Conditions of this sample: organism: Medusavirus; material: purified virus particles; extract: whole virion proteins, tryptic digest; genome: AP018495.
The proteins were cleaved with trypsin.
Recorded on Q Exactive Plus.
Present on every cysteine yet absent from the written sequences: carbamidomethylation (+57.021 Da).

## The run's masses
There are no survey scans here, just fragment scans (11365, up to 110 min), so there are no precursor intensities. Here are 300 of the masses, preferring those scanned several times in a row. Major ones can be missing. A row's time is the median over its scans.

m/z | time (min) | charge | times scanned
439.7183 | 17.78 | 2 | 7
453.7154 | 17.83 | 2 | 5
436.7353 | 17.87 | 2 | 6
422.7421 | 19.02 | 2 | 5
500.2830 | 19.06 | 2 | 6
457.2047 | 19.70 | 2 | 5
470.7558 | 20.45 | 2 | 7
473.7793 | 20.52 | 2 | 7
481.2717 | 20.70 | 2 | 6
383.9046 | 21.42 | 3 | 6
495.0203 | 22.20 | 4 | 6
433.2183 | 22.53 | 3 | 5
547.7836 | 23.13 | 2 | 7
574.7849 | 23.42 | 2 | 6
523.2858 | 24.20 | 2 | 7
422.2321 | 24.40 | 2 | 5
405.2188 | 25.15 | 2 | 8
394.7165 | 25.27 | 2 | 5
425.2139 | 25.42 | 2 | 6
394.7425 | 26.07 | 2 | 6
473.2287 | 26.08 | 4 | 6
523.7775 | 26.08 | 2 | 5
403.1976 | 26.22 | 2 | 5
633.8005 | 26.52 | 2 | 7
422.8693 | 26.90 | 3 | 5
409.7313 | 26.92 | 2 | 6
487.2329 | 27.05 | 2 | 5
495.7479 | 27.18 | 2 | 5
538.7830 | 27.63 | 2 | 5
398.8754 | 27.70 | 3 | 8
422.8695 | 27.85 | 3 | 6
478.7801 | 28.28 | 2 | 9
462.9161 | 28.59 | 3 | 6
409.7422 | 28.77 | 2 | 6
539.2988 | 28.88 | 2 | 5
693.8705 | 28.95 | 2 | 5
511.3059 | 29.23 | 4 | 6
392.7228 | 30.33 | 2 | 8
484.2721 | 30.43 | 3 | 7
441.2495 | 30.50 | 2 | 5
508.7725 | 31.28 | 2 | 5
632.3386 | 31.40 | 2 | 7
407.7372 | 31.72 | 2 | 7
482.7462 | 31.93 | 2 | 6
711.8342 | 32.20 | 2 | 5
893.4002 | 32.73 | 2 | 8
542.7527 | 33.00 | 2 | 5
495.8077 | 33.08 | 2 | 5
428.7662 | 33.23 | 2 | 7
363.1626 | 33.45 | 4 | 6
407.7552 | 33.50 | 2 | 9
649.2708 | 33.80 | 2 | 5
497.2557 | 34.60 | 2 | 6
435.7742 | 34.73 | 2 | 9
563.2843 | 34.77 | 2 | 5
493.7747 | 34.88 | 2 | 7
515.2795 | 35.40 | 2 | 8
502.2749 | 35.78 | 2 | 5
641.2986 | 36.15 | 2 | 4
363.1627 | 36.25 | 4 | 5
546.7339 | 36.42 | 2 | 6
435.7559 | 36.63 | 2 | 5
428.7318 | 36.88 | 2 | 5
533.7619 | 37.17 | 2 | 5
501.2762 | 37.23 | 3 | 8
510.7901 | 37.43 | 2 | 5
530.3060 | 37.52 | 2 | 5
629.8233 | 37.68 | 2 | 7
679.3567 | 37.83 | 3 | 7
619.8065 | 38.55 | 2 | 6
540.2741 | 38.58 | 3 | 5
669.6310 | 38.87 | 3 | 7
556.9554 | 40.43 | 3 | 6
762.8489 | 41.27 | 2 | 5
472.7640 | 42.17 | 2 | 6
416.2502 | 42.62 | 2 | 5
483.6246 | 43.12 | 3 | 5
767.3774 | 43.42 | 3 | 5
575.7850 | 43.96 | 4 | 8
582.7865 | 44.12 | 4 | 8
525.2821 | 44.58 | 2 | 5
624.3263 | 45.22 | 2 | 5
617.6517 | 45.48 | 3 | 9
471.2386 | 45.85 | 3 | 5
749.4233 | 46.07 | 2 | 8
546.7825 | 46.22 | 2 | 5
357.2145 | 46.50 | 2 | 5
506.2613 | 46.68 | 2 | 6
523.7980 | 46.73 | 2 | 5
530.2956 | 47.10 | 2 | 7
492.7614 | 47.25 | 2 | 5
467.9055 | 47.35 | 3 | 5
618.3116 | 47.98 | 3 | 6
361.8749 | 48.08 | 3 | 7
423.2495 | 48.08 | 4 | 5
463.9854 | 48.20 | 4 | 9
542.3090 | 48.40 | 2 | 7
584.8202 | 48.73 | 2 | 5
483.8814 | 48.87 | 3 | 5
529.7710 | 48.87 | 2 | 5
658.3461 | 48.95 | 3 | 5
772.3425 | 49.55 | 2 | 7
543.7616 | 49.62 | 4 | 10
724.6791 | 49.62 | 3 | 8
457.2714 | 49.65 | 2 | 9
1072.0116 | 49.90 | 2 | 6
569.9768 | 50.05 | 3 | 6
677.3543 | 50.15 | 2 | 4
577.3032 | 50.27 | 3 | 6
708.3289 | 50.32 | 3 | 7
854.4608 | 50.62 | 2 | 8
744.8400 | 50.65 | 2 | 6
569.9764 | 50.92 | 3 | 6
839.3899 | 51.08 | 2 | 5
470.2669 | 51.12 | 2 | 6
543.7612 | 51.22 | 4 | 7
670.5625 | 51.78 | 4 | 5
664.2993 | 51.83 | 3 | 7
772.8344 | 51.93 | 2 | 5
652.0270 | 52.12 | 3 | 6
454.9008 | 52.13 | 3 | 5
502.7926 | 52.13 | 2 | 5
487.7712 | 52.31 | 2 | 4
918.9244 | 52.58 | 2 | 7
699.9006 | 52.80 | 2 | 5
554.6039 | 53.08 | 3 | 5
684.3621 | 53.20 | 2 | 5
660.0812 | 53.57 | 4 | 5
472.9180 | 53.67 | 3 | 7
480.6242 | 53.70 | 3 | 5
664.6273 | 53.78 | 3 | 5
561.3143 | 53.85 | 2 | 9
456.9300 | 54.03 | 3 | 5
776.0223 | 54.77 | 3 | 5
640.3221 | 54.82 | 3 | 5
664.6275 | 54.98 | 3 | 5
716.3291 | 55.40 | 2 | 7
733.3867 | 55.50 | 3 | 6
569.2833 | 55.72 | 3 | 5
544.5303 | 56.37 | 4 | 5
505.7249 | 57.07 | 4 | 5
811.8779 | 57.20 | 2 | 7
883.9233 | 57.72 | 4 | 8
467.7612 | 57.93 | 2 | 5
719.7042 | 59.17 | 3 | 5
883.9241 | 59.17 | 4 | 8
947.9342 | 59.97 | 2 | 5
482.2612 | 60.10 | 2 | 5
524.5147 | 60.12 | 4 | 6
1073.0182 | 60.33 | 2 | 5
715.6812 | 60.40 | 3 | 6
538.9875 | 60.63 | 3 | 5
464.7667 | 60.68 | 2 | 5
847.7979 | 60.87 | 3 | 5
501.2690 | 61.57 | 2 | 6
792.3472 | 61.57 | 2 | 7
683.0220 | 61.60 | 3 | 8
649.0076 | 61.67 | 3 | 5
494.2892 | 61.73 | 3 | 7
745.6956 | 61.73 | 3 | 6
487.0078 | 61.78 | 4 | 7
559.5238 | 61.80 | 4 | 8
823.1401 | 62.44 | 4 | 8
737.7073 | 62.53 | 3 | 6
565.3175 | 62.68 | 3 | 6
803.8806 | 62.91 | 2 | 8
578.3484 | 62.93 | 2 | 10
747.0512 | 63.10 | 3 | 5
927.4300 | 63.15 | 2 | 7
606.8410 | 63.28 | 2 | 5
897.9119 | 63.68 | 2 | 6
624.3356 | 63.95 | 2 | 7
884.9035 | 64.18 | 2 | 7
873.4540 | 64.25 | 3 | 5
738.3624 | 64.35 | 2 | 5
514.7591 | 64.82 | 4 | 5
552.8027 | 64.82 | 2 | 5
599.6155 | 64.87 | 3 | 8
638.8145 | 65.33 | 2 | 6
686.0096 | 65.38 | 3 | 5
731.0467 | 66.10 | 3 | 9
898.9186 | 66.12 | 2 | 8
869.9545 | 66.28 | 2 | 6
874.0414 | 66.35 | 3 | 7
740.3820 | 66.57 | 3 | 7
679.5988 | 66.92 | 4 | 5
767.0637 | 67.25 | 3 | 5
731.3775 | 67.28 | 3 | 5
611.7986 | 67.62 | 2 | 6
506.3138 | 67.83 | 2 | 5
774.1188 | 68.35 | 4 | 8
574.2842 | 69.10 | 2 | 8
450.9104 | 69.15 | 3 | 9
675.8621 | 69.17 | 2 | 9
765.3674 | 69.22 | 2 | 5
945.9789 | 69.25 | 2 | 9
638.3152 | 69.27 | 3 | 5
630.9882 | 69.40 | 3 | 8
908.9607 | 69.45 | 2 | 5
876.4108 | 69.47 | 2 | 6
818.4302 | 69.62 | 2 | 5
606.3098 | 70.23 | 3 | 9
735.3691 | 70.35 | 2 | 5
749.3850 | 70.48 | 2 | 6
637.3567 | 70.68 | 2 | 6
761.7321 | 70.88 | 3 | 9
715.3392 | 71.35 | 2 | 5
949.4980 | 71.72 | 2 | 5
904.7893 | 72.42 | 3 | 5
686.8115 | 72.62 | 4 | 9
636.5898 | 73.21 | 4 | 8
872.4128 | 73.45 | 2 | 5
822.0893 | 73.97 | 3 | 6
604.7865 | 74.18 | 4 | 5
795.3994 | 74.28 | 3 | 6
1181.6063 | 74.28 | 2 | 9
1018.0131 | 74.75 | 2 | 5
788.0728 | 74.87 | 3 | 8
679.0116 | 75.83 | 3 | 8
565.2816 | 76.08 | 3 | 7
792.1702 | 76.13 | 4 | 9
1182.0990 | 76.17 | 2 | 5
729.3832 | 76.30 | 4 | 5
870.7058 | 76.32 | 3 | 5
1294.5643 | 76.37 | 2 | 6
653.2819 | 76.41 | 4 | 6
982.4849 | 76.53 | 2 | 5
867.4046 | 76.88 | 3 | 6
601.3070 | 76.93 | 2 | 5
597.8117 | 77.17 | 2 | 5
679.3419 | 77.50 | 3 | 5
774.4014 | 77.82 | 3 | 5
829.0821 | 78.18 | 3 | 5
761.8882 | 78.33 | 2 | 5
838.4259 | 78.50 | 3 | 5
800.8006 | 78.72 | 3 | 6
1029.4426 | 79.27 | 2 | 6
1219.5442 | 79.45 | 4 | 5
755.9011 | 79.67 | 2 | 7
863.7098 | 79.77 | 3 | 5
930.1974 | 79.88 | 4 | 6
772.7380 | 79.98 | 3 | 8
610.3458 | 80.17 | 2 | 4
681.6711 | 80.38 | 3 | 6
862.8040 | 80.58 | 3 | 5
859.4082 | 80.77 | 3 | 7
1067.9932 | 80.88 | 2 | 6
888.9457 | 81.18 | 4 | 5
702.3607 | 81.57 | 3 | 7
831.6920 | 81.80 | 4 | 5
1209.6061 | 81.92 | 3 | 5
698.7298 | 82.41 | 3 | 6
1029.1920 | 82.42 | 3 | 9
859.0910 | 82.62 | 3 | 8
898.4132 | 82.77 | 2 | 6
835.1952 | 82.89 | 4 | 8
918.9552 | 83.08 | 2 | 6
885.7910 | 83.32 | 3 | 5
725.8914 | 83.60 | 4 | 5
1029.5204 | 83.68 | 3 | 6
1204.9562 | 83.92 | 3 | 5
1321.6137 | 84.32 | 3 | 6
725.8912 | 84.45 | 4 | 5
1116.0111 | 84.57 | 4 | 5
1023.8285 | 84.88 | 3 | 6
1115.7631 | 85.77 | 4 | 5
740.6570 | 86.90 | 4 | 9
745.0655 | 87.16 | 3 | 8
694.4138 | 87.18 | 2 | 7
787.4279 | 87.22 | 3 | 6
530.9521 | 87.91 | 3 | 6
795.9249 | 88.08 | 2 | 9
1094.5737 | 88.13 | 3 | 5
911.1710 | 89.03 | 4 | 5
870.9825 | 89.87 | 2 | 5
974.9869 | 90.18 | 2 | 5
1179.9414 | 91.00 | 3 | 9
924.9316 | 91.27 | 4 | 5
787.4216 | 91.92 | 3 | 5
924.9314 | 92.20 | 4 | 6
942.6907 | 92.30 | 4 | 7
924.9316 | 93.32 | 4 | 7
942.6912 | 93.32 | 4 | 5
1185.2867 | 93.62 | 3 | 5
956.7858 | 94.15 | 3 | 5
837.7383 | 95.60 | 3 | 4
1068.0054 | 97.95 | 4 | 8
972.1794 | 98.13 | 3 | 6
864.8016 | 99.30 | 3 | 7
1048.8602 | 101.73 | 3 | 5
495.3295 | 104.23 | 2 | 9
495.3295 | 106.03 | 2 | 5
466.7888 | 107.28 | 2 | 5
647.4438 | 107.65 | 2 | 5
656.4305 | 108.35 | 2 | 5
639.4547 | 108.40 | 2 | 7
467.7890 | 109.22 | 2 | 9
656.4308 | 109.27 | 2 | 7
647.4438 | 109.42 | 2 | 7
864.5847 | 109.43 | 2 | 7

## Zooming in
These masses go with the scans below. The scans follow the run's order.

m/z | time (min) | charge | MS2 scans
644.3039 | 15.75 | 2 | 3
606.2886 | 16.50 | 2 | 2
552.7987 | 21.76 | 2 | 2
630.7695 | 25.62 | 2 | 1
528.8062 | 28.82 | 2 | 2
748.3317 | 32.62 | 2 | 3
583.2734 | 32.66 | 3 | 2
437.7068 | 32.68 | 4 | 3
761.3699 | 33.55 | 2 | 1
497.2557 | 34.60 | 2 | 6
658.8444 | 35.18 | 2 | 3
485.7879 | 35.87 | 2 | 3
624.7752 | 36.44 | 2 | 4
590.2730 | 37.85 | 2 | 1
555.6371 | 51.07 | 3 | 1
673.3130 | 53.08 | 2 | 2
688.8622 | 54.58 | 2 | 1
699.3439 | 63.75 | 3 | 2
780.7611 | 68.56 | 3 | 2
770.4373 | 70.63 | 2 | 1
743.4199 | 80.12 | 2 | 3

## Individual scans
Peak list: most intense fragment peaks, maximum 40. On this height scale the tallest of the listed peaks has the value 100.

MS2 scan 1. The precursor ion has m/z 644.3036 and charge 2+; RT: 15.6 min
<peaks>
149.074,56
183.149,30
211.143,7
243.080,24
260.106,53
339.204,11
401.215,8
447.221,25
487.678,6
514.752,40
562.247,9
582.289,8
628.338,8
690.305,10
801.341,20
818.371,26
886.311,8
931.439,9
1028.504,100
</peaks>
Match: MQPIQQDQGDK
Certainty: high
Peaks accounted for:
<peaks>
149.074,56 "unknown"
183.149,30 "PI-CO internal"
211.143,7 "PI internal"
243.080,24 "b2-NH3"
260.106,53 "b2"
339.204,11 "QPI internal"
401.215,8 "unknown"
447.221,25 "y4"
487.678,6 "unknown"
514.752,40 "y9^2"
562.247,9 "y5"
582.289,8 "PIQQD internal"
628.338,8 "unknown"
690.305,10 "y6"
801.341,20 "y7-NH3"
818.371,26 "y7"
886.311,8 "unknown"
931.439,9 "y8"
1028.504,100 "y9"
</peaks>

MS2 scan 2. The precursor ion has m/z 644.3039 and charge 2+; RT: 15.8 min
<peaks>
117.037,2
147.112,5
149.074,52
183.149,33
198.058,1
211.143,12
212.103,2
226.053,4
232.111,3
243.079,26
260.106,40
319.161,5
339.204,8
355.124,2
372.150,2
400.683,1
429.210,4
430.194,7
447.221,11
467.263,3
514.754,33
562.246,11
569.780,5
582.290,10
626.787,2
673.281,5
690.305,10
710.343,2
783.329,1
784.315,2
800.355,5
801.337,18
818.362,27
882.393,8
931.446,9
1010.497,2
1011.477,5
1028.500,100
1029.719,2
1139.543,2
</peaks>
Same precursor as scan 1 and at about the same time. The peaks in common include that scan's b2, y4, y5, y6, y7, y8, y9 and y9^2.
Match: MQPIQQDQGDK
Certainty: high
Peaks accounted for:
<peaks>
117.037,2 "unknown"
147.112,5 "y1"
149.074,52 "unknown"
183.149,33 "PI-CO internal"
198.058,1 "unknown"
211.143,12 "PI internal"
212.103,2 "unknown"
226.053,4 "unknown"
232.111,3 "a2"
243.079,26 "b2-NH3"
260.106,40 "b2"
319.161,5 "y3"
339.204,8 "QPI internal"
355.124,2 "unknown"
372.150,2 "QQD internal"
400.683,1 "y7-H2O^2"
429.210,4 "y4-H2O"
430.194,7 "y4-NH3"
447.221,11 "y4"
467.263,3 "QPIQ internal"
514.754,33 "y9^2"
562.246,11 "y5"
569.780,5 "y10-H2O^2"
582.290,10 "PIQQD internal"
626.787,2 "unknown"
673.281,5 "y6-NH3"
690.305,10 "y6"
710.343,2 "PIQQDQ internal"
783.329,1 "unknown"
784.315,2 "unknown"
800.355,5 "y7-H2O"
801.337,18 "y7-NH3"
818.362,27 "y7"
882.393,8 "unknown"
931.446,9 "y8"
1010.497,2 "y9-H2O"
1011.477,5 "y9-NH3"
1028.500,100 "y9"
1029.719,2 "unknown"
1139.543,2 "unknown"
</peaks>

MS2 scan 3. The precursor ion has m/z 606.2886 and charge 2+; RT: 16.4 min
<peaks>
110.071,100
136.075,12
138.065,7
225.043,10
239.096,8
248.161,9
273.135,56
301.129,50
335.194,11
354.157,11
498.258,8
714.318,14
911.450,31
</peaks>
Match: HYAGDVAYSTK
Certainty: fairly high
Peaks accounted for:
<peaks>
110.071,100 "immonium H"
136.075,12 "immonium Y"
138.065,7 "unknown"
225.043,10 "unknown"
239.096,8 "unknown"
248.161,9 "y2"
273.135,56 "a2"
301.129,50 "b2"
335.194,11 "y3"
354.157,11 "b3-H2O"
498.258,8 "y4"
714.318,14 "b7"
911.450,31 "y9"
</peaks>

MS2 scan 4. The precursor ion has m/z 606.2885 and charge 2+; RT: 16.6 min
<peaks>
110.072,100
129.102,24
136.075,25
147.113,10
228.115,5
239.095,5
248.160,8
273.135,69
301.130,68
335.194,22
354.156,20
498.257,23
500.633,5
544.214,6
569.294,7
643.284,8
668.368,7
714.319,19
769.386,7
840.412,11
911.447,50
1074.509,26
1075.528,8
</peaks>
The same precursor as scan 3 and at about the same time. Recurring here: scan 3's b2, b7, y2, y3, y4 and y9.
Match: HYAGDVAYSTK
Certainty: high
Peaks accounted for:
<peaks>
110.072,100 "immonium H"
129.102,24 "y1-H2O"
136.075,25 "immonium Y"
147.113,10 "y1"
228.115,5 "unknown"
239.095,5 "unknown"
248.160,8 "y2"
273.135,69 "a2"
301.130,68 "b2"
335.194,22 "y3"
354.156,20 "b3-H2O"
498.257,23 "y4"
500.633,5 "unknown"
544.214,6 "b5"
569.294,7 "y5"
643.284,8 "b6"
668.368,7 "y6"
714.319,19 "b7"
769.386,7 "unknown"
840.412,11 "y8"
911.447,50 "y9"
1074.509,26 "y10"
1075.528,8 "unknown"
</peaks>

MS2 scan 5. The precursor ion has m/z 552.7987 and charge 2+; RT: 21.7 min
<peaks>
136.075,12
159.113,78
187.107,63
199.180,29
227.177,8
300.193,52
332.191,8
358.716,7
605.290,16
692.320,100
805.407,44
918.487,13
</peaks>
Match: SVIISGESGAGK
Certainty: fairly high
Peaks accounted for:
<peaks>
136.075,12 "unknown"
159.113,78 "a2"
187.107,63 "b2"
199.180,29 "II-CO internal"
227.177,8 "II internal"
300.193,52 "b3"
332.191,8 "y4"
358.716,7 "unknown"
605.290,16 "y7"
692.320,100 "y8"
805.407,44 "y9"
918.487,13 "y10"
</peaks>

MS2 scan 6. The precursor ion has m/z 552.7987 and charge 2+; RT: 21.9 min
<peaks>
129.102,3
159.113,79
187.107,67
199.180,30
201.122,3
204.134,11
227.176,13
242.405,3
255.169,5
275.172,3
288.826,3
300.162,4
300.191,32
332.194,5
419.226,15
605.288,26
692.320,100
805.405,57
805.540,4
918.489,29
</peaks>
The same precursor as scan 5 and at about the same time. Recurring here: scan 5's b2, b3, y4, y7, y8, y9 and y10.
Match: SVIISGESGAGK
Certainty: high
Peaks accounted for:
<peaks>
129.102,3 "y1-H2O"
159.113,79 "a2"
187.107,67 "b2"
199.180,30 "II-CO internal"
201.122,3 "IS internal"
204.134,11 "y2"
227.176,13 "II internal"
242.405,3 "unknown"
255.169,5 "unknown"
275.172,3 "y3"
288.826,3 "unknown"
300.162,4 "unknown"
300.191,32 "b3"
332.194,5 "y4"
419.226,15 "y5"
605.288,26 "y7"
692.320,100 "y8"
805.405,57 "y9"
805.540,4 "unknown"
918.489,29 "y10"
</peaks>

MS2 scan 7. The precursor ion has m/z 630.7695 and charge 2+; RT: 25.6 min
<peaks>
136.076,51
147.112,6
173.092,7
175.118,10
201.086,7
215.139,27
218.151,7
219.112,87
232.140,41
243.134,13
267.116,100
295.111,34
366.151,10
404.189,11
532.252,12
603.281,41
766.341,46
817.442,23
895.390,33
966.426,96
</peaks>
Match: YMAEYAQGDGR
Certainty: high
Peaks accounted for:
<peaks>
136.076,51 "immonium Y"
147.112,6 "unknown"
173.092,7 "AE-CO internal"
175.118,10 "y1"
201.086,7 "AE internal"
215.139,27 "unknown"
218.151,7 "unknown"
219.112,87 "unknown"
232.140,41 "y2"
243.134,13 "unknown"
267.116,100 "a2"
295.111,34 "b2"
366.151,10 "b3"
404.189,11 "y4"
532.252,12 "y5"
603.281,41 "y6"
766.341,46 "y7"
817.442,23 "unknown"
895.390,33 "y8"
966.426,96 "y9"
</peaks>

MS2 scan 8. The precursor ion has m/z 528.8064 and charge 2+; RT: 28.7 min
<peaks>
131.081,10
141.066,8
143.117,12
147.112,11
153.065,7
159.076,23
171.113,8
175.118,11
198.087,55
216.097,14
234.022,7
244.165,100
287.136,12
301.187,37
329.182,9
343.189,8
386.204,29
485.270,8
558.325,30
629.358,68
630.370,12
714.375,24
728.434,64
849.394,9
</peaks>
Match: GTGLVASQVPK
Certainty: high
Peaks accounted for:
<peaks>
131.081,10 "a2"
141.066,8 "b2-H2O"
143.117,12 "GL-CO internal"
147.112,11 "y1"
153.065,7 "unknown"
159.076,23 "b2"
171.113,8 "GL internal"
175.118,11 "unknown"
198.087,55 "b3-H2O"
216.097,14 "b3"
234.022,7 "unknown"
244.165,100 "y2"
287.136,12 "ASQ internal"
301.187,37 "a4"
329.182,9 "b4"
343.189,8 "unknown"
386.204,29 "VASQ internal"
485.270,8 "unknown"
558.325,30 "y5"
629.358,68 "y6"
630.370,12 "unknown"
714.375,24 "b8"
728.434,64 "y7"
849.394,9 "unknown"
</peaks>

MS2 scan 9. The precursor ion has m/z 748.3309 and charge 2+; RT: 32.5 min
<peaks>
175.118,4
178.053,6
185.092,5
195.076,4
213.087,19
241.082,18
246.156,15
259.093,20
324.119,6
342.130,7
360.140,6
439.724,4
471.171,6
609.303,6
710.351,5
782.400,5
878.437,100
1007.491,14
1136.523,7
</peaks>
Match: ETEEEPATSFEAR
Certainty: high
Peaks accounted for:
<peaks>
175.118,4 "y1"
178.053,6 "unknown"
185.092,5 "unknown"
195.076,4 "unknown"
213.087,19 "b2-H2O"
241.082,18 "EE-H2O internal"
246.156,15 "y2"
259.093,20 "EE internal"
324.119,6 "unknown"
342.130,7 "b3-H2O"
360.140,6 "b3"
439.724,4 "y8^2"
471.171,6 "b4-H2O"
609.303,6 "y5"
710.351,5 "y6"
782.400,5 "unknown"
878.437,100 "y8"
1007.491,14 "y9"
1136.523,7 "y10"
</peaks>

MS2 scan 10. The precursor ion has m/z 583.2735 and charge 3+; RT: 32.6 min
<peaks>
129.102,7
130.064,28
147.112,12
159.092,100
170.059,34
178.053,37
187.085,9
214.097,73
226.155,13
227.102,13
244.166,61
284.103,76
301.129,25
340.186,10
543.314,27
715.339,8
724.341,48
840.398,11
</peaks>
Match: WNPEIMHHCPTTPK
Certainty: fairly high
Peaks accounted for:
<peaks>
129.102,7 "y1-H2O"
130.064,28 "unknown"
147.112,12 "y1"
159.092,100 "immonium W"
170.059,34 "unknown"
178.053,37 "unknown"
187.085,9 "unknown"
214.097,73 "unknown"
226.155,13 "y2-H2O"
227.102,13 "PE internal"
244.166,61 "y2"
284.103,76 "b2-NH3"
301.129,25 "b2"
340.186,10 "PEI internal"
543.314,27 "y5"
715.339,8 "y12-H2O^2"
724.341,48 "y12^2"
840.398,11 "y7"
</peaks>

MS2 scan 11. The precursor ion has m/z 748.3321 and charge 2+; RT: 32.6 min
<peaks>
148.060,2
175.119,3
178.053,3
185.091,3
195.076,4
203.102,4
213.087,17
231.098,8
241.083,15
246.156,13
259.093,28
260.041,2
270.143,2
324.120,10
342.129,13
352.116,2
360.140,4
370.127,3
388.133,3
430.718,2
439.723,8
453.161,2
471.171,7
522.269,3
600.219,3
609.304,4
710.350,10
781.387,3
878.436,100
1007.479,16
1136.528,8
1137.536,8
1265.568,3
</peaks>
The same precursor as scan 9 and at about the same time. The peaks in common include scan 9's y1, y2, y5, y6, y8, y8^2, y9 and y10.
Match: ETEEEPATSFEAR
Certainty: high
Peaks accounted for:
<peaks>
148.060,2 "unknown"
175.119,3 "y1"
178.053,3 "unknown"
185.091,3 "unknown"
195.076,4 "unknown"
203.102,4 "a2"
213.087,17 "b2-H2O"
231.098,8 "b2"
241.083,15 "EE-H2O internal"
246.156,13 "y2"
259.093,28 "EE internal"
260.041,2 "unknown"
270.143,2 "PAT internal"
324.120,10 "unknown"
342.129,13 "b3-H2O"
352.116,2 "unknown"
360.140,4 "b3"
370.127,3 "EEE-H2O internal"
388.133,3 "EEE internal"
430.718,2 "y8-H2O^2"
439.723,8 "y8^2"
453.161,2 "unknown"
471.171,7 "b4-H2O"
522.269,3 "y4"
600.219,3 "b5-H2O"
609.304,4 "y5"
710.350,10 "y6"
781.387,3 "y7"
878.436,100 "y8"
1007.479,16 "y9"
1136.528,8 "y10"
1137.536,8 "y10 iso1"
1265.568,3 "y11"
</peaks>

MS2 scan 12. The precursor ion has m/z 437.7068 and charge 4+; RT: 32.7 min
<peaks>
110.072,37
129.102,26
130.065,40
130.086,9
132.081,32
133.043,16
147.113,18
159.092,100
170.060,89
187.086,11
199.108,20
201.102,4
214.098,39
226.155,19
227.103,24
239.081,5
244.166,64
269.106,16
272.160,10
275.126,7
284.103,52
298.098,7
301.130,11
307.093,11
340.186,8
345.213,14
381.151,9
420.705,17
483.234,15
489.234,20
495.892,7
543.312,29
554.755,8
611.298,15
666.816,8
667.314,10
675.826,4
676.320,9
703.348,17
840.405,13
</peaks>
Same neutral mass as scan 10, in a different charge state and at about the same time. Recurring here: that scan's b2, y1, y2, y5 and y7.
Match: WNPEIMHHCPTTPK
Certainty: high
Peaks accounted for:
<peaks>
110.072,37 "immonium H"
129.102,26 "y1-H2O"
130.065,40 "unknown"
130.086,9 "y1-NH3"
132.081,32 "unknown"
133.043,16 "immonium C(cam)"
147.113,18 "y1"
159.092,100 "immonium W"
170.060,89 "unknown"
187.086,11 "unknown"
199.108,20 "PT internal"
201.102,4 "unknown"
214.098,39 "unknown"
226.155,19 "y2-H2O"
227.103,24 "PE internal"
239.081,5 "unknown"
244.166,64 "y2"
269.106,16 "MH internal"
272.160,10 "y5^2"
275.126,7 "HH internal"
284.103,52 "b2-NH3"
298.098,7 "HC internal"
301.130,11 "b2"
307.093,11 "unknown"
340.186,8 "PEI internal"
345.213,14 "y3"
381.151,9 "unknown"
420.705,17 "y7^2"
483.234,15 "y12^3"
489.234,20 "y8^2"
495.892,7 "unknown"
543.312,29 "y5"
554.755,8 "y9^2"
611.298,15 "y10^2"
666.816,8 "y11-H2O^2"
667.314,10 "y11-H2O^2 iso1"
675.826,4 "unknown"
676.320,9 "unknown"
703.348,17 "y6"
840.405,13 "y7"
</peaks>

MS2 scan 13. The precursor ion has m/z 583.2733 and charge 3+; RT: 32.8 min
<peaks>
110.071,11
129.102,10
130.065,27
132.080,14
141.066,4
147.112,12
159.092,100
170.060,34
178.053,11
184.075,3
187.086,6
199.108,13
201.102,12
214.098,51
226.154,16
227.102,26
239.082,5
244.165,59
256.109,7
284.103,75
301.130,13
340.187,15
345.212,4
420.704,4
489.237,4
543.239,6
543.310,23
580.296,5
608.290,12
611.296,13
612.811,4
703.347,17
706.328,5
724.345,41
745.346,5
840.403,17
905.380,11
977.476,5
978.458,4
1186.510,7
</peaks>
The same neutral mass as scan 12, at another charge and at about the same time. Shared peaks include scan 12's y2, y3, y5, y6, y7, y7^2, y8^2 and y10^2.
Match: WNPEIMHHCPTTPK
Certainty: high
Peaks accounted for:
<peaks>
110.071,11 "immonium H"
129.102,10 "y1-H2O"
130.065,27 "unknown"
132.080,14 "unknown"
141.066,4 "unknown"
147.112,12 "y1"
159.092,100 "immonium W"
170.060,34 "unknown"
178.053,11 "unknown"
184.075,3 "unknown"
187.086,6 "unknown"
199.108,13 "PT internal"
201.102,12 "unknown"
214.098,51 "unknown"
226.154,16 "y2-H2O"
227.102,26 "PE internal"
239.082,5 "unknown"
244.165,59 "y2"
256.109,7 "unknown"
284.103,75 "b2-NH3"
301.130,13 "b2"
340.187,15 "PEI internal"
345.212,4 "y3"
420.704,4 "y7^2"
489.237,4 "y8^2"
543.239,6 "unknown"
543.310,23 "y5"
580.296,5 "unknown"
608.290,12 "PEIMH internal"
611.296,13 "y10^2"
612.811,4 "unknown"
703.347,17 "y6"
706.328,5 "unknown"
724.345,41 "y12^2"
745.346,5 "PEIMHH internal"
840.403,17 "y7"
905.380,11 "unknown"
977.476,5 "y8"
978.458,4 "unknown"
1186.510,7 "unknown"
</peaks>

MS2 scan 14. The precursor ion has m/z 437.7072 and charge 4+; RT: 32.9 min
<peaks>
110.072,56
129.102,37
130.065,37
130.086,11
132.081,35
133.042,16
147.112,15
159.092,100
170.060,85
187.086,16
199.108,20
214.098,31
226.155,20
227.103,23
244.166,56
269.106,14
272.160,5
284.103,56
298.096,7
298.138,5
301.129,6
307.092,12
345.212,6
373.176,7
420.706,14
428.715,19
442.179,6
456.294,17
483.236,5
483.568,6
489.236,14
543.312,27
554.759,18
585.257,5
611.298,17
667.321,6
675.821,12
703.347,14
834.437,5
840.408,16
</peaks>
Same neutral mass as scan 10, in a different charge state and at about the same time. Recurring here: that scan's b2, y1, y2, y5 and y7.
Match: WNPEIMHHCPTTPK
Certainty: high
Peaks accounted for:
<peaks>
110.072,56 "immonium H"
129.102,37 "y1-H2O"
130.065,37 "unknown"
130.086,11 "y1-NH3"
132.081,35 "unknown"
133.042,16 "immonium C(cam)"
147.112,15 "y1"
159.092,100 "immonium W"
170.060,85 "unknown"
187.086,16 "unknown"
199.108,20 "PT internal"
214.098,31 "unknown"
226.155,20 "y2-H2O"
227.103,23 "PE internal"
244.166,56 "y2"
269.106,14 "MH internal"
272.160,5 "y5^2"
284.103,56 "b2-NH3"
298.096,7 "HC internal"
298.138,5 "unknown"
301.129,6 "b2"
307.092,12 "unknown"
345.212,6 "y3"
373.176,7 "unknown"
420.706,14 "y7^2"
428.715,19 "unknown"
442.179,6 "unknown"
456.294,17 "unknown"
483.236,5 "y12^3"
483.568,6 "y12^3 iso1"
489.236,14 "y8^2"
543.312,27 "y5"
554.759,18 "y9^2"
585.257,5 "unknown"
611.298,17 "y10^2"
667.321,6 "unknown"
675.821,12 "y11^2"
703.347,14 "y6"
834.437,5 "unknown"
840.408,16 "y7"
</peaks>

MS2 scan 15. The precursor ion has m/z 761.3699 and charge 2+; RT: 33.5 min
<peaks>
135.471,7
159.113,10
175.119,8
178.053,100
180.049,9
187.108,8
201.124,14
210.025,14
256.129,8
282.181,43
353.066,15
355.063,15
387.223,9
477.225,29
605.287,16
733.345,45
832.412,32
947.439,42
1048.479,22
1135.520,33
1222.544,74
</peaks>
Match: LSVSSTDVQQGNMR
Certainty: high
Peaks accounted for:
<peaks>
135.471,7 "unknown"
159.113,10 "SV-CO internal"
175.119,8 "y1"
178.053,100 "unknown"
180.049,9 "unknown"
187.108,8 "SV internal"
201.124,14 "b2"
210.025,14 "unknown"
256.129,8 "unknown"
282.181,43 "b3-H2O"
353.066,15 "unknown"
355.063,15 "unknown"
387.223,9 "b4"
477.225,29 "y4"
605.287,16 "y5"
733.345,45 "y6"
832.412,32 "y7"
947.439,42 "y8"
1048.479,22 "y9"
1135.520,33 "y10"
1222.544,74 "y11"
</peaks>

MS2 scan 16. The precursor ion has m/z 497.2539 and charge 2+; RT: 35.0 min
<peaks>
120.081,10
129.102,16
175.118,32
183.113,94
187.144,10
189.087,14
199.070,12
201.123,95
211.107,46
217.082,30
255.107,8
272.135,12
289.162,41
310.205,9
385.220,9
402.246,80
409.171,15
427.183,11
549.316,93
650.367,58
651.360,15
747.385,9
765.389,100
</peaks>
Match: EVDTFINR
Certainty: high
Peaks accounted for:
<peaks>
120.081,10 "immonium F"
129.102,16 "unknown"
175.118,32 "y1"
183.113,94 "unknown"
187.144,10 "unknown"
189.087,14 "DT-CO internal"
199.070,12 "DT-H2O internal"
201.123,95 "a2"
211.107,46 "b2-H2O"
217.082,30 "DT internal"
255.107,8 "unknown"
272.135,12 "y2-NH3"
289.162,41 "y2"
310.205,9 "unknown"
385.220,9 "y3-NH3"
402.246,80 "y3"
409.171,15 "unknown"
427.183,11 "b4-H2O"
549.316,93 "y4"
650.367,58 "y5"
651.360,15 "unknown"
747.385,9 "y6-H2O"
765.389,100 "y6"
</peaks>

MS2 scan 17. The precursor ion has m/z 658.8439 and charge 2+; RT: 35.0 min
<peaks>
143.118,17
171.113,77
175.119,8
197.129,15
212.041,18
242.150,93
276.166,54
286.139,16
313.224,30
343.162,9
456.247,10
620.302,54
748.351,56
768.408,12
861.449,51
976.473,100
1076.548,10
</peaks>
Match: LGAVDLQTQDTR
Certainty: high
Peaks accounted for:
<peaks>
143.118,17 "a2"
171.113,77 "b2"
175.119,8 "y1"
197.129,15 "unknown"
212.041,18 "unknown"
242.150,93 "b3"
276.166,54 "y2"
286.139,16 "AVD internal"
313.224,30 "unknown"
343.162,9 "GAVD internal"
456.247,10 "b5"
620.302,54 "y5"
748.351,56 "y6"
768.408,12 "unknown"
861.449,51 "y7"
976.473,100 "y8"
1076.548,10 "unknown"
</peaks>

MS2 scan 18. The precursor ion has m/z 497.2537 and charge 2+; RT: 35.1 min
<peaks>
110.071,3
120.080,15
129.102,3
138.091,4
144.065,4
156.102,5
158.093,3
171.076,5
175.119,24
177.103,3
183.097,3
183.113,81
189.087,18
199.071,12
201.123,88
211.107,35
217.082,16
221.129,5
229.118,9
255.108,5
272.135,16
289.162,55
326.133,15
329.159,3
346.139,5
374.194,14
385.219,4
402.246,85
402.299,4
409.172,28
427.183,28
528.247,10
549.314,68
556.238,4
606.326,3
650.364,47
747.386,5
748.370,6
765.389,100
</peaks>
The same precursor as scan 16 and at about the same time. Shared peaks include that scan's y1, y2, y3, y4, y5 and y6.
Match: EVDTFINR
Certainty: high
Peaks accounted for:
<peaks>
110.071,3 "unknown"
120.080,15 "immonium F"
129.102,3 "unknown"
138.091,4 "unknown"
144.065,4 "unknown"
156.102,5 "unknown"
158.093,3 "y1-NH3"
171.076,5 "unknown"
175.119,24 "y1"
177.103,3 "unknown"
183.097,3 "unknown"
183.113,81 "unknown"
189.087,18 "DT-CO internal"
199.071,12 "DT-H2O internal"
201.123,88 "a2"
211.107,35 "b2-H2O"
217.082,16 "DT internal"
221.129,5 "unknown"
229.118,9 "b2"
255.108,5 "unknown"
272.135,16 "y2-NH3"
289.162,55 "y2"
326.133,15 "b3-H2O"
329.159,3 "unknown"
346.139,5 "unknown"
374.194,14 "y6-H2O^2"
385.219,4 "y3-NH3"
402.246,85 "y3"
402.299,4 "unknown"
409.172,28 "unknown"
427.183,28 "b4-H2O"
528.247,10 "unknown"
549.314,68 "y4"
556.238,4 "unknown"
606.326,3 "unknown"
650.364,47 "y5"
747.386,5 "unknown"
748.370,6 "unknown"
765.389,100 "y6"
</peaks>

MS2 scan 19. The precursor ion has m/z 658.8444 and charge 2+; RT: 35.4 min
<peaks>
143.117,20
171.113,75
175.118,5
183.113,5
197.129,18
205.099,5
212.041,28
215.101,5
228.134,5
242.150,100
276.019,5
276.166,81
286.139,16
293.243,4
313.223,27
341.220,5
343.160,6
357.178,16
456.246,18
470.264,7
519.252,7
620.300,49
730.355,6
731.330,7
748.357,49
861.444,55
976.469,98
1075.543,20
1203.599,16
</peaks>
Same precursor as scan 17 and at about the same time. Recurring here: scan 17's b3, b5, y1, y2, y5, y6, y7 and y8.
Match: LGAVDLQTQDTR
Certainty: high
Peaks accounted for:
<peaks>
143.117,20 "a2"
171.113,75 "b2"
175.118,5 "y1"
183.113,5 "unknown"
197.129,18 "unknown"
205.099,5 "unknown"
212.041,28 "unknown"
215.101,5 "VD internal"
228.134,5 "GAV internal"
242.150,100 "b3"
276.019,5 "unknown"
276.166,81 "y2"
286.139,16 "AVD internal"
293.243,4 "unknown"
313.223,27 "a4"
341.220,5 "b4"
343.160,6 "GAVD internal"
357.178,16 "DLQ internal"
456.246,18 "b5"
470.264,7 "unknown"
519.252,7 "y4"
620.300,49 "y5"
730.355,6 "y6-H2O"
731.330,7 "y6-NH3"
748.357,49 "y6"
861.444,55 "y7"
976.469,98 "y8"
1075.543,20 "y9"
1203.599,16 "y11"
</peaks>

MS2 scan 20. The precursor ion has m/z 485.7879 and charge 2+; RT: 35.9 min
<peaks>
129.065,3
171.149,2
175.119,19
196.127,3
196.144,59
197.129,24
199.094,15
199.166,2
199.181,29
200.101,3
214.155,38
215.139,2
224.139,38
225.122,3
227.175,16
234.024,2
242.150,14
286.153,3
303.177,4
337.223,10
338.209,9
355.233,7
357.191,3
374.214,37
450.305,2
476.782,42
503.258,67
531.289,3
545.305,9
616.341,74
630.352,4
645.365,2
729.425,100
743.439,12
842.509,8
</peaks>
Match: QLLLEAQR
Certainty: high
Peaks accounted for:
<peaks>
129.065,3 "unknown"
171.149,2 "unknown"
175.119,19 "y1"
196.127,3 "unknown"
196.144,59 "unknown"
197.129,24 "unknown"
199.094,15 "unknown"
199.166,2 "unknown"
199.181,29 "LL-CO internal"
200.101,3 "AQ internal"
214.155,38 "a2"
215.139,2 "unknown"
224.139,38 "b2-H2O"
225.122,3 "b2-NH3"
227.175,16 "LL internal"
234.024,2 "unknown"
242.150,14 "b2"
286.153,3 "y2-NH3"
303.177,4 "y2"
337.223,10 "b3-H2O"
338.209,9 "b3-NH3"
355.233,7 "b3"
357.191,3 "y3-NH3"
374.214,37 "y3"
450.305,2 "b4-H2O"
476.782,42 "precursor-H2O^2"
503.258,67 "y4"
531.289,3 "unknown"
545.305,9 "unknown"
616.341,74 "y5"
630.352,4 "unknown"
645.365,2 "unknown"
729.425,100 "y6"
743.439,12 "unknown"
842.509,8 "y7"
</peaks>

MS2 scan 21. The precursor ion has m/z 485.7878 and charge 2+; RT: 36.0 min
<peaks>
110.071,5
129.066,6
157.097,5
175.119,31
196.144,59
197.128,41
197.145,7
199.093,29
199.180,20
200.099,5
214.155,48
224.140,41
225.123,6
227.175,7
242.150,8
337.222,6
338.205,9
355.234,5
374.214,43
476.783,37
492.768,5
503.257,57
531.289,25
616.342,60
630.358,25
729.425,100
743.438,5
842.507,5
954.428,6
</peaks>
Same precursor as scan 20 and at about the same time. Shared peaks include scan 20's b2, b3, y1, y3, y4, y5, y6 and y7.
Match: QLLLEAQR
Certainty: high
Peaks accounted for:
<peaks>
110.071,5 "unknown"
129.066,6 "unknown"
157.097,5 "unknown"
175.119,31 "y1"
196.144,59 "unknown"
197.128,41 "unknown"
197.145,7 "unknown"
199.093,29 "unknown"
199.180,20 "LL-CO internal"
200.099,5 "unknown"
214.155,48 "a2"
224.140,41 "b2-H2O"
225.123,6 "b2-NH3"
227.175,7 "LL internal"
242.150,8 "b2"
337.222,6 "b3-H2O"
338.205,9 "b3-NH3"
355.234,5 "b3"
374.214,43 "y3"
476.783,37 "precursor-H2O^2"
492.768,5 "unknown"
503.257,57 "y4"
531.289,25 "unknown"
616.342,60 "y5"
630.358,25 "unknown"
729.425,100 "y6"
743.438,5 "unknown"
842.507,5 "y7"
954.428,6 "unknown"
</peaks>

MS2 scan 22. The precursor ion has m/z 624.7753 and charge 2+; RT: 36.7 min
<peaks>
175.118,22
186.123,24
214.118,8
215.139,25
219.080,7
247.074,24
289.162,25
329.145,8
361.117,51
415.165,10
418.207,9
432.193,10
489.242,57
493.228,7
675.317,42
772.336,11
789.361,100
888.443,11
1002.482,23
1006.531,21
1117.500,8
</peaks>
Match: MDNVNWAENR
Certainty: high
Peaks accounted for:
<peaks>
175.118,22 "y1"
186.123,24 "NV-CO internal"
214.118,8 "NV internal"
215.139,25 "unknown"
219.080,7 "a2"
247.074,24 "b2"
289.162,25 "y2"
329.145,8 "DNV internal"
361.117,51 "b3"
415.165,10 "unknown"
418.207,9 "y3"
432.193,10 "unknown"
489.242,57 "y4"
493.228,7 "y8-NH3^2"
675.317,42 "y5"
772.336,11 "y6-NH3"
789.361,100 "y6"
888.443,11 "y7"
1002.482,23 "y8"
1006.531,21 "unknown"
1117.500,8 "y9"
</peaks>

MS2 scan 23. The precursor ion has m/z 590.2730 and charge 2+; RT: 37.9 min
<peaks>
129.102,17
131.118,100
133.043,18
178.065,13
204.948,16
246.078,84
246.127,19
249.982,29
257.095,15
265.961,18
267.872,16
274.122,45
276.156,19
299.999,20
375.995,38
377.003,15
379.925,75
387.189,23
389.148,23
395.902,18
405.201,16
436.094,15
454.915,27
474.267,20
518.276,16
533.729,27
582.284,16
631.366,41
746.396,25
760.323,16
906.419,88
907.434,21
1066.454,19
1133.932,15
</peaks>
Match: ICCDLIEEK
Certainty: high
Peaks accounted for:
<peaks>
129.102,17 "y1-H2O"
131.118,100 "unknown"
133.043,18 "immonium C(cam)"
178.065,13 "unknown"
204.948,16 "unknown"
246.078,84 "unknown"
246.127,19 "a2"
249.982,29 "unknown"
257.095,15 "unknown"
265.961,18 "unknown"
267.872,16 "unknown"
274.122,45 "b2"
276.156,19 "y2"
299.999,20 "unknown"
375.995,38 "unknown"
377.003,15 "unknown"
379.925,75 "unknown"
387.189,23 "y3-H2O"
389.148,23 "CDL internal"
395.902,18 "unknown"
405.201,16 "y3"
436.094,15 "CCD internal"
454.915,27 "unknown"
474.267,20 "unknown"
518.276,16 "y4"
533.729,27 "y8^2"
582.284,16 "unknown"
631.366,41 "y5"
746.396,25 "y6"
760.323,16 "unknown"
906.419,88 "y7"
907.434,21 "unknown"
1066.454,19 "y8"
1133.932,15 "unknown"
</peaks>

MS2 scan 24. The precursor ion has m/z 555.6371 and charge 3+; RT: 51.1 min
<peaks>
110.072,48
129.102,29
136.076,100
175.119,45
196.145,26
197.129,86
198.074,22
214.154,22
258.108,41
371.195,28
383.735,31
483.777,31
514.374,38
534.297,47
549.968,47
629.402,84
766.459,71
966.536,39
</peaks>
Match: QLEQVTAEHDILLR
Certainty: high
Peaks accounted for:
<peaks>
110.072,48 "immonium H"
129.102,29 "unknown"
136.076,100 "unknown"
175.119,45 "y1"
196.145,26 "unknown"
197.129,86 "unknown"
198.074,22 "unknown"
214.154,22 "a2"
258.108,41 "EQ internal"
371.195,28 "b3"
383.735,31 "y6^2"
483.777,31 "y8^2"
514.374,38 "y4"
534.297,47 "y9^2"
549.968,47 "precursor-NH3^3"
629.402,84 "y5"
766.459,71 "y6"
966.536,39 "y8"
</peaks>

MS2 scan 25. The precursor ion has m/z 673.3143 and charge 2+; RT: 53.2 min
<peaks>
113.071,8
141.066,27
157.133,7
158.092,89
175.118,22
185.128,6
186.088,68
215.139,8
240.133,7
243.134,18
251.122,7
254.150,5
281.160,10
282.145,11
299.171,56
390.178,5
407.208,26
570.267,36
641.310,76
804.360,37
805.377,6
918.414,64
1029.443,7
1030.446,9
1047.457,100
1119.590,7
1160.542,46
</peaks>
Match: NALENYAYTMR
Certainty: high
Peaks accounted for:
<peaks>
113.071,8 "unknown"
141.066,27 "unknown"
157.133,7 "AL-CO internal"
158.092,89 "a2"
175.118,22 "y1"
185.128,6 "AL internal"
186.088,68 "b2"
215.139,8 "LE-CO internal"
240.133,7 "unknown"
243.134,18 "LE internal"
251.122,7 "unknown"
254.150,5 "unknown"
281.160,10 "b3-H2O"
282.145,11 "b3-NH3"
299.171,56 "b3"
390.178,5 "y3-NH3"
407.208,26 "y3"
570.267,36 "y4"
641.310,76 "y5"
804.360,37 "unknown"
805.377,6 "unknown"
918.414,64 "y7"
1029.443,7 "y8-H2O"
1030.446,9 "unknown"
1047.457,100 "y8"
1119.590,7 "unknown"
1160.542,46 "y9"
</peaks>

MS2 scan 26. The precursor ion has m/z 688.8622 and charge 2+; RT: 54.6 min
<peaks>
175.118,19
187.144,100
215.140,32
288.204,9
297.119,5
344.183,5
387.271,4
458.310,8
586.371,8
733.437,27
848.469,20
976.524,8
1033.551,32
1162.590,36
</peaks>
Match: TLEGQDFQAVIR
Certainty: high
Peaks accounted for:
<peaks>
175.118,19 "y1"
187.144,100 "a2"
215.140,32 "b2"
288.204,9 "y2"
297.119,5 "unknown"
344.183,5 "b3"
387.271,4 "y3"
458.310,8 "y4"
586.371,8 "y5"
733.437,27 "y6"
848.469,20 "y7"
976.524,8 "y8"
1033.551,32 "y9"
1162.590,36 "y10"
</peaks>

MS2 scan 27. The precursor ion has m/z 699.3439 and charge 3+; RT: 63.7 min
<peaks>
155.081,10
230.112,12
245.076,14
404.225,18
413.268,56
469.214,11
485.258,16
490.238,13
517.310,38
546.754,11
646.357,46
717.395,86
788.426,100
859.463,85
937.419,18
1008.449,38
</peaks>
Match: QHLQWDEATQAAAELTQR
Certainty: fairly high
Peaks accounted for:
<peaks>
155.081,10 "unknown"
230.112,12 "TQ internal"
245.076,14 "DE internal"
404.225,18 "y3"
413.268,56 "unknown"
469.214,11 "b7^2"
485.258,16 "y9-H2O^2"
490.238,13 "b4-NH3"
517.310,38 "y4"
546.754,11 "unknown"
646.357,46 "y5"
717.395,86 "y6"
788.426,100 "y7"
859.463,85 "y8"
937.419,18 "b7"
1008.449,38 "b8"
</peaks>

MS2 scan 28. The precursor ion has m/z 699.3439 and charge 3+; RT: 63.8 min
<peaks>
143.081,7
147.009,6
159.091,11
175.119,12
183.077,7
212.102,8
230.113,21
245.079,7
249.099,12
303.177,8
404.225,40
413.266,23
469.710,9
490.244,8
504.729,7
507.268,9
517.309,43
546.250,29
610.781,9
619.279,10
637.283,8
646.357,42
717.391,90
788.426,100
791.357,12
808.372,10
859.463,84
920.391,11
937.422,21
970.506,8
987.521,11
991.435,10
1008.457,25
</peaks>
The same precursor as scan 27 and at about the same time. Recurring here: that scan's b7, b8, y3, y4, y5, y6, y7 and y8.
Match: QHLQWDEATQAAAELTQR
Certainty: high
Peaks accounted for:
<peaks>
143.081,7 "AA internal"
147.009,6 "unknown"
159.091,11 "immonium W"
175.119,12 "y1"
183.077,7 "unknown"
212.102,8 "TQ-H2O internal"
230.113,21 "TQ internal"
245.079,7 "DE internal"
249.099,12 "b2-NH3"
303.177,8 "y2"
404.225,40 "y3"
413.266,23 "unknown"
469.710,9 "unknown"
490.244,8 "b4-NH3"
504.729,7 "b8^2"
507.268,9 "b4"
517.309,43 "y4"
546.250,29 "b9-H2O^2"
610.781,9 "unknown"
619.279,10 "b10^2"
637.283,8 "unknown"
646.357,42 "y5"
717.391,90 "y6"
788.426,100 "y7"
791.357,12 "unknown"
808.372,10 "b6"
859.463,84 "y8"
920.391,11 "b7-NH3"
937.422,21 "b7"
970.506,8 "unknown"
987.521,11 "y9"
991.435,10 "b8-NH3"
1008.457,25 "b8"
</peaks>

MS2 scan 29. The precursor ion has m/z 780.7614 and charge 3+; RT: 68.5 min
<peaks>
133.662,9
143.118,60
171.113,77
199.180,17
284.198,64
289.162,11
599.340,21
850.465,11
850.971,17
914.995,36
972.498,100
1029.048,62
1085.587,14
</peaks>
Match: AVLLDEQNFIVQRPSVLENR
Certainty: fairly high
Peaks accounted for:
<peaks>
133.662,9 "unknown"
143.118,60 "a2"
171.113,77 "b2"
199.180,17 "unknown"
284.198,64 "b3"
289.162,11 "y2"
599.340,21 "y10^2"
850.465,11 "y14^2"
850.971,17 "y14^2 iso1"
914.995,36 "y15^2"
972.498,100 "y16^2"
1029.048,62 "y17^2"
1085.587,14 "y18^2"
</peaks>

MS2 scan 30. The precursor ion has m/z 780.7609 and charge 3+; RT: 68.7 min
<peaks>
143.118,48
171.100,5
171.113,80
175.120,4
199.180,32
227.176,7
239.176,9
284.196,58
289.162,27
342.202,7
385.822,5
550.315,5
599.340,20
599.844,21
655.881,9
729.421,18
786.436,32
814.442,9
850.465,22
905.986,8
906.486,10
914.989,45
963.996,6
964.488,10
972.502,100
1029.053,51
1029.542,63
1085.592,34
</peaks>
Same precursor as scan 29 and at about the same time. The peaks in common include scan 29's b3, y2, y10^2, y14^2, y15^2, y16^2, y17^2 and y18^2.
Match: AVLLDEQNFIVQRPSVLENR
Certainty: high
Peaks accounted for:
<peaks>
143.118,48 "a2"
171.100,5 "unknown"
171.113,80 "b2"
175.120,4 "y1"
199.180,32 "LL-CO internal"
227.176,7 "LL internal"
239.176,9 "unknown"
284.196,58 "b3"
289.162,27 "y2"
342.202,7 "LLD internal"
385.822,5 "unknown"
550.315,5 "unknown"
599.340,20 "y10^2"
599.844,21 "y10^2 iso1"
655.881,9 "y11^2"
729.421,18 "y12^2"
786.436,32 "y13^2"
814.442,9 "y7"
850.465,22 "y14^2"
905.986,8 "y15-H2O^2"
906.486,10 "y15-H2O^2 iso1"
914.989,45 "y15^2"
963.996,6 "y16-NH3^2"
964.488,10 "unknown"
972.502,100 "y16^2"
1029.053,51 "y17^2"
1029.542,63 "unknown"
1085.592,34 "y18^2"
</peaks>

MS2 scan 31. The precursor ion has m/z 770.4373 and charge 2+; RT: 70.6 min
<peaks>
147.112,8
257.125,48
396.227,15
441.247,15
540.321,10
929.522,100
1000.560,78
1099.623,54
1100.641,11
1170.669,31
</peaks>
Match: AGQLAVAPLALSCLR
Certainty: fairly high
Peaks accounted for:
<peaks>
147.112,8 "unknown"
257.125,48 "b3"
396.227,15 "unknown"
441.247,15 "b5"
540.321,10 "b6"
929.522,100 "y8"
1000.560,78 "y9"
1099.623,54 "y10"
1100.641,11 "unknown"
1170.669,31 "y11"
</peaks>

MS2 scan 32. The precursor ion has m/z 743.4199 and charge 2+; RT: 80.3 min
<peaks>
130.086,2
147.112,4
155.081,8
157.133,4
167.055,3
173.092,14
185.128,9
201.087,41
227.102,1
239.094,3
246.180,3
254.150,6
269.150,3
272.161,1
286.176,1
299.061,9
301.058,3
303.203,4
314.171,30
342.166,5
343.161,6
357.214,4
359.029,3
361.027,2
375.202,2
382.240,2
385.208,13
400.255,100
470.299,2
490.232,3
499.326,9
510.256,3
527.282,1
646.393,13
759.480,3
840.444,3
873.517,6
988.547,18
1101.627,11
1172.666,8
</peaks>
Match: AELALDNLFVPGVK
Certainty: high
Peaks accounted for:
<peaks>
130.086,2 "y1-NH3"
147.112,4 "y1"
155.081,8 "PG internal"
157.133,4 "LA-CO internal"
167.055,3 "unknown"
173.092,14 "a2"
185.128,9 "LA internal"
201.087,41 "b2"
227.102,1 "unknown"
239.094,3 "unknown"
246.180,3 "y2"
254.150,6 "VPG internal"
269.150,3 "unknown"
272.161,1 "unknown"
286.176,1 "a3"
299.061,9 "unknown"
301.058,3 "unknown"
303.203,4 "y3"
314.171,30 "b3"
342.166,5 "unknown"
343.161,6 "LDN internal"
357.214,4 "a4"
359.029,3 "unknown"
361.027,2 "unknown"
375.202,2 "NLF internal"
382.240,2 "unknown"
385.208,13 "b4"
400.255,100 "y4"
470.299,2 "unknown"
490.232,3 "DNLF internal"
499.326,9 "y5"
510.256,3 "unknown"
527.282,1 "unknown"
646.393,13 "y6"
759.480,3 "y7"
840.444,3 "b8"
873.517,6 "y8"
988.547,18 "y9"
1101.627,11 "y10"
1172.666,8 "y11"
</peaks>

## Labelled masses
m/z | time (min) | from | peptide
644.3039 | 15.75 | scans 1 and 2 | MQPIQQDQGDK
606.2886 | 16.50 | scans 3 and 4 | HYAGDVAYSTK
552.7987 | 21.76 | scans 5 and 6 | SVIISGESGAGK
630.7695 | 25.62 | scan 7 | YMAEYAQGDGR
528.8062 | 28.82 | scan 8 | GTGLVASQVPK
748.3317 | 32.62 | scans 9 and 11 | ETEEEPATSFEAR
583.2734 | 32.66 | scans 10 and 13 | WNPEIMHHCPTTPK
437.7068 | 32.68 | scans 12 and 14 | WNPEIMHHCPTTPK
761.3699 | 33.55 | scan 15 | LSVSSTDVQQGNMR
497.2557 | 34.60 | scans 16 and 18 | EVDTFINR
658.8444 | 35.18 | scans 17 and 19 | LGAVDLQTQDTR
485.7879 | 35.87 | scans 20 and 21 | QLLLEAQR
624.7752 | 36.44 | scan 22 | MDNVNWAENR
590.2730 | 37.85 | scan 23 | ICCDLIEEK
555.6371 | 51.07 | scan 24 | QLEQVTAEHDILLR
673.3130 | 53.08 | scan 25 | NALENYAYTMR
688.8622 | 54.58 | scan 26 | TLEGQDFQAVIR
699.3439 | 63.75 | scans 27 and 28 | QHLQWDEATQAAAELTQR
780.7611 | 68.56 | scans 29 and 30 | AVLLDEQNFIVQRPSVLENR
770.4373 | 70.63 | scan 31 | AGQLAVAPLALSCLR
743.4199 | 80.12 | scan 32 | AELALDNLFVPGVK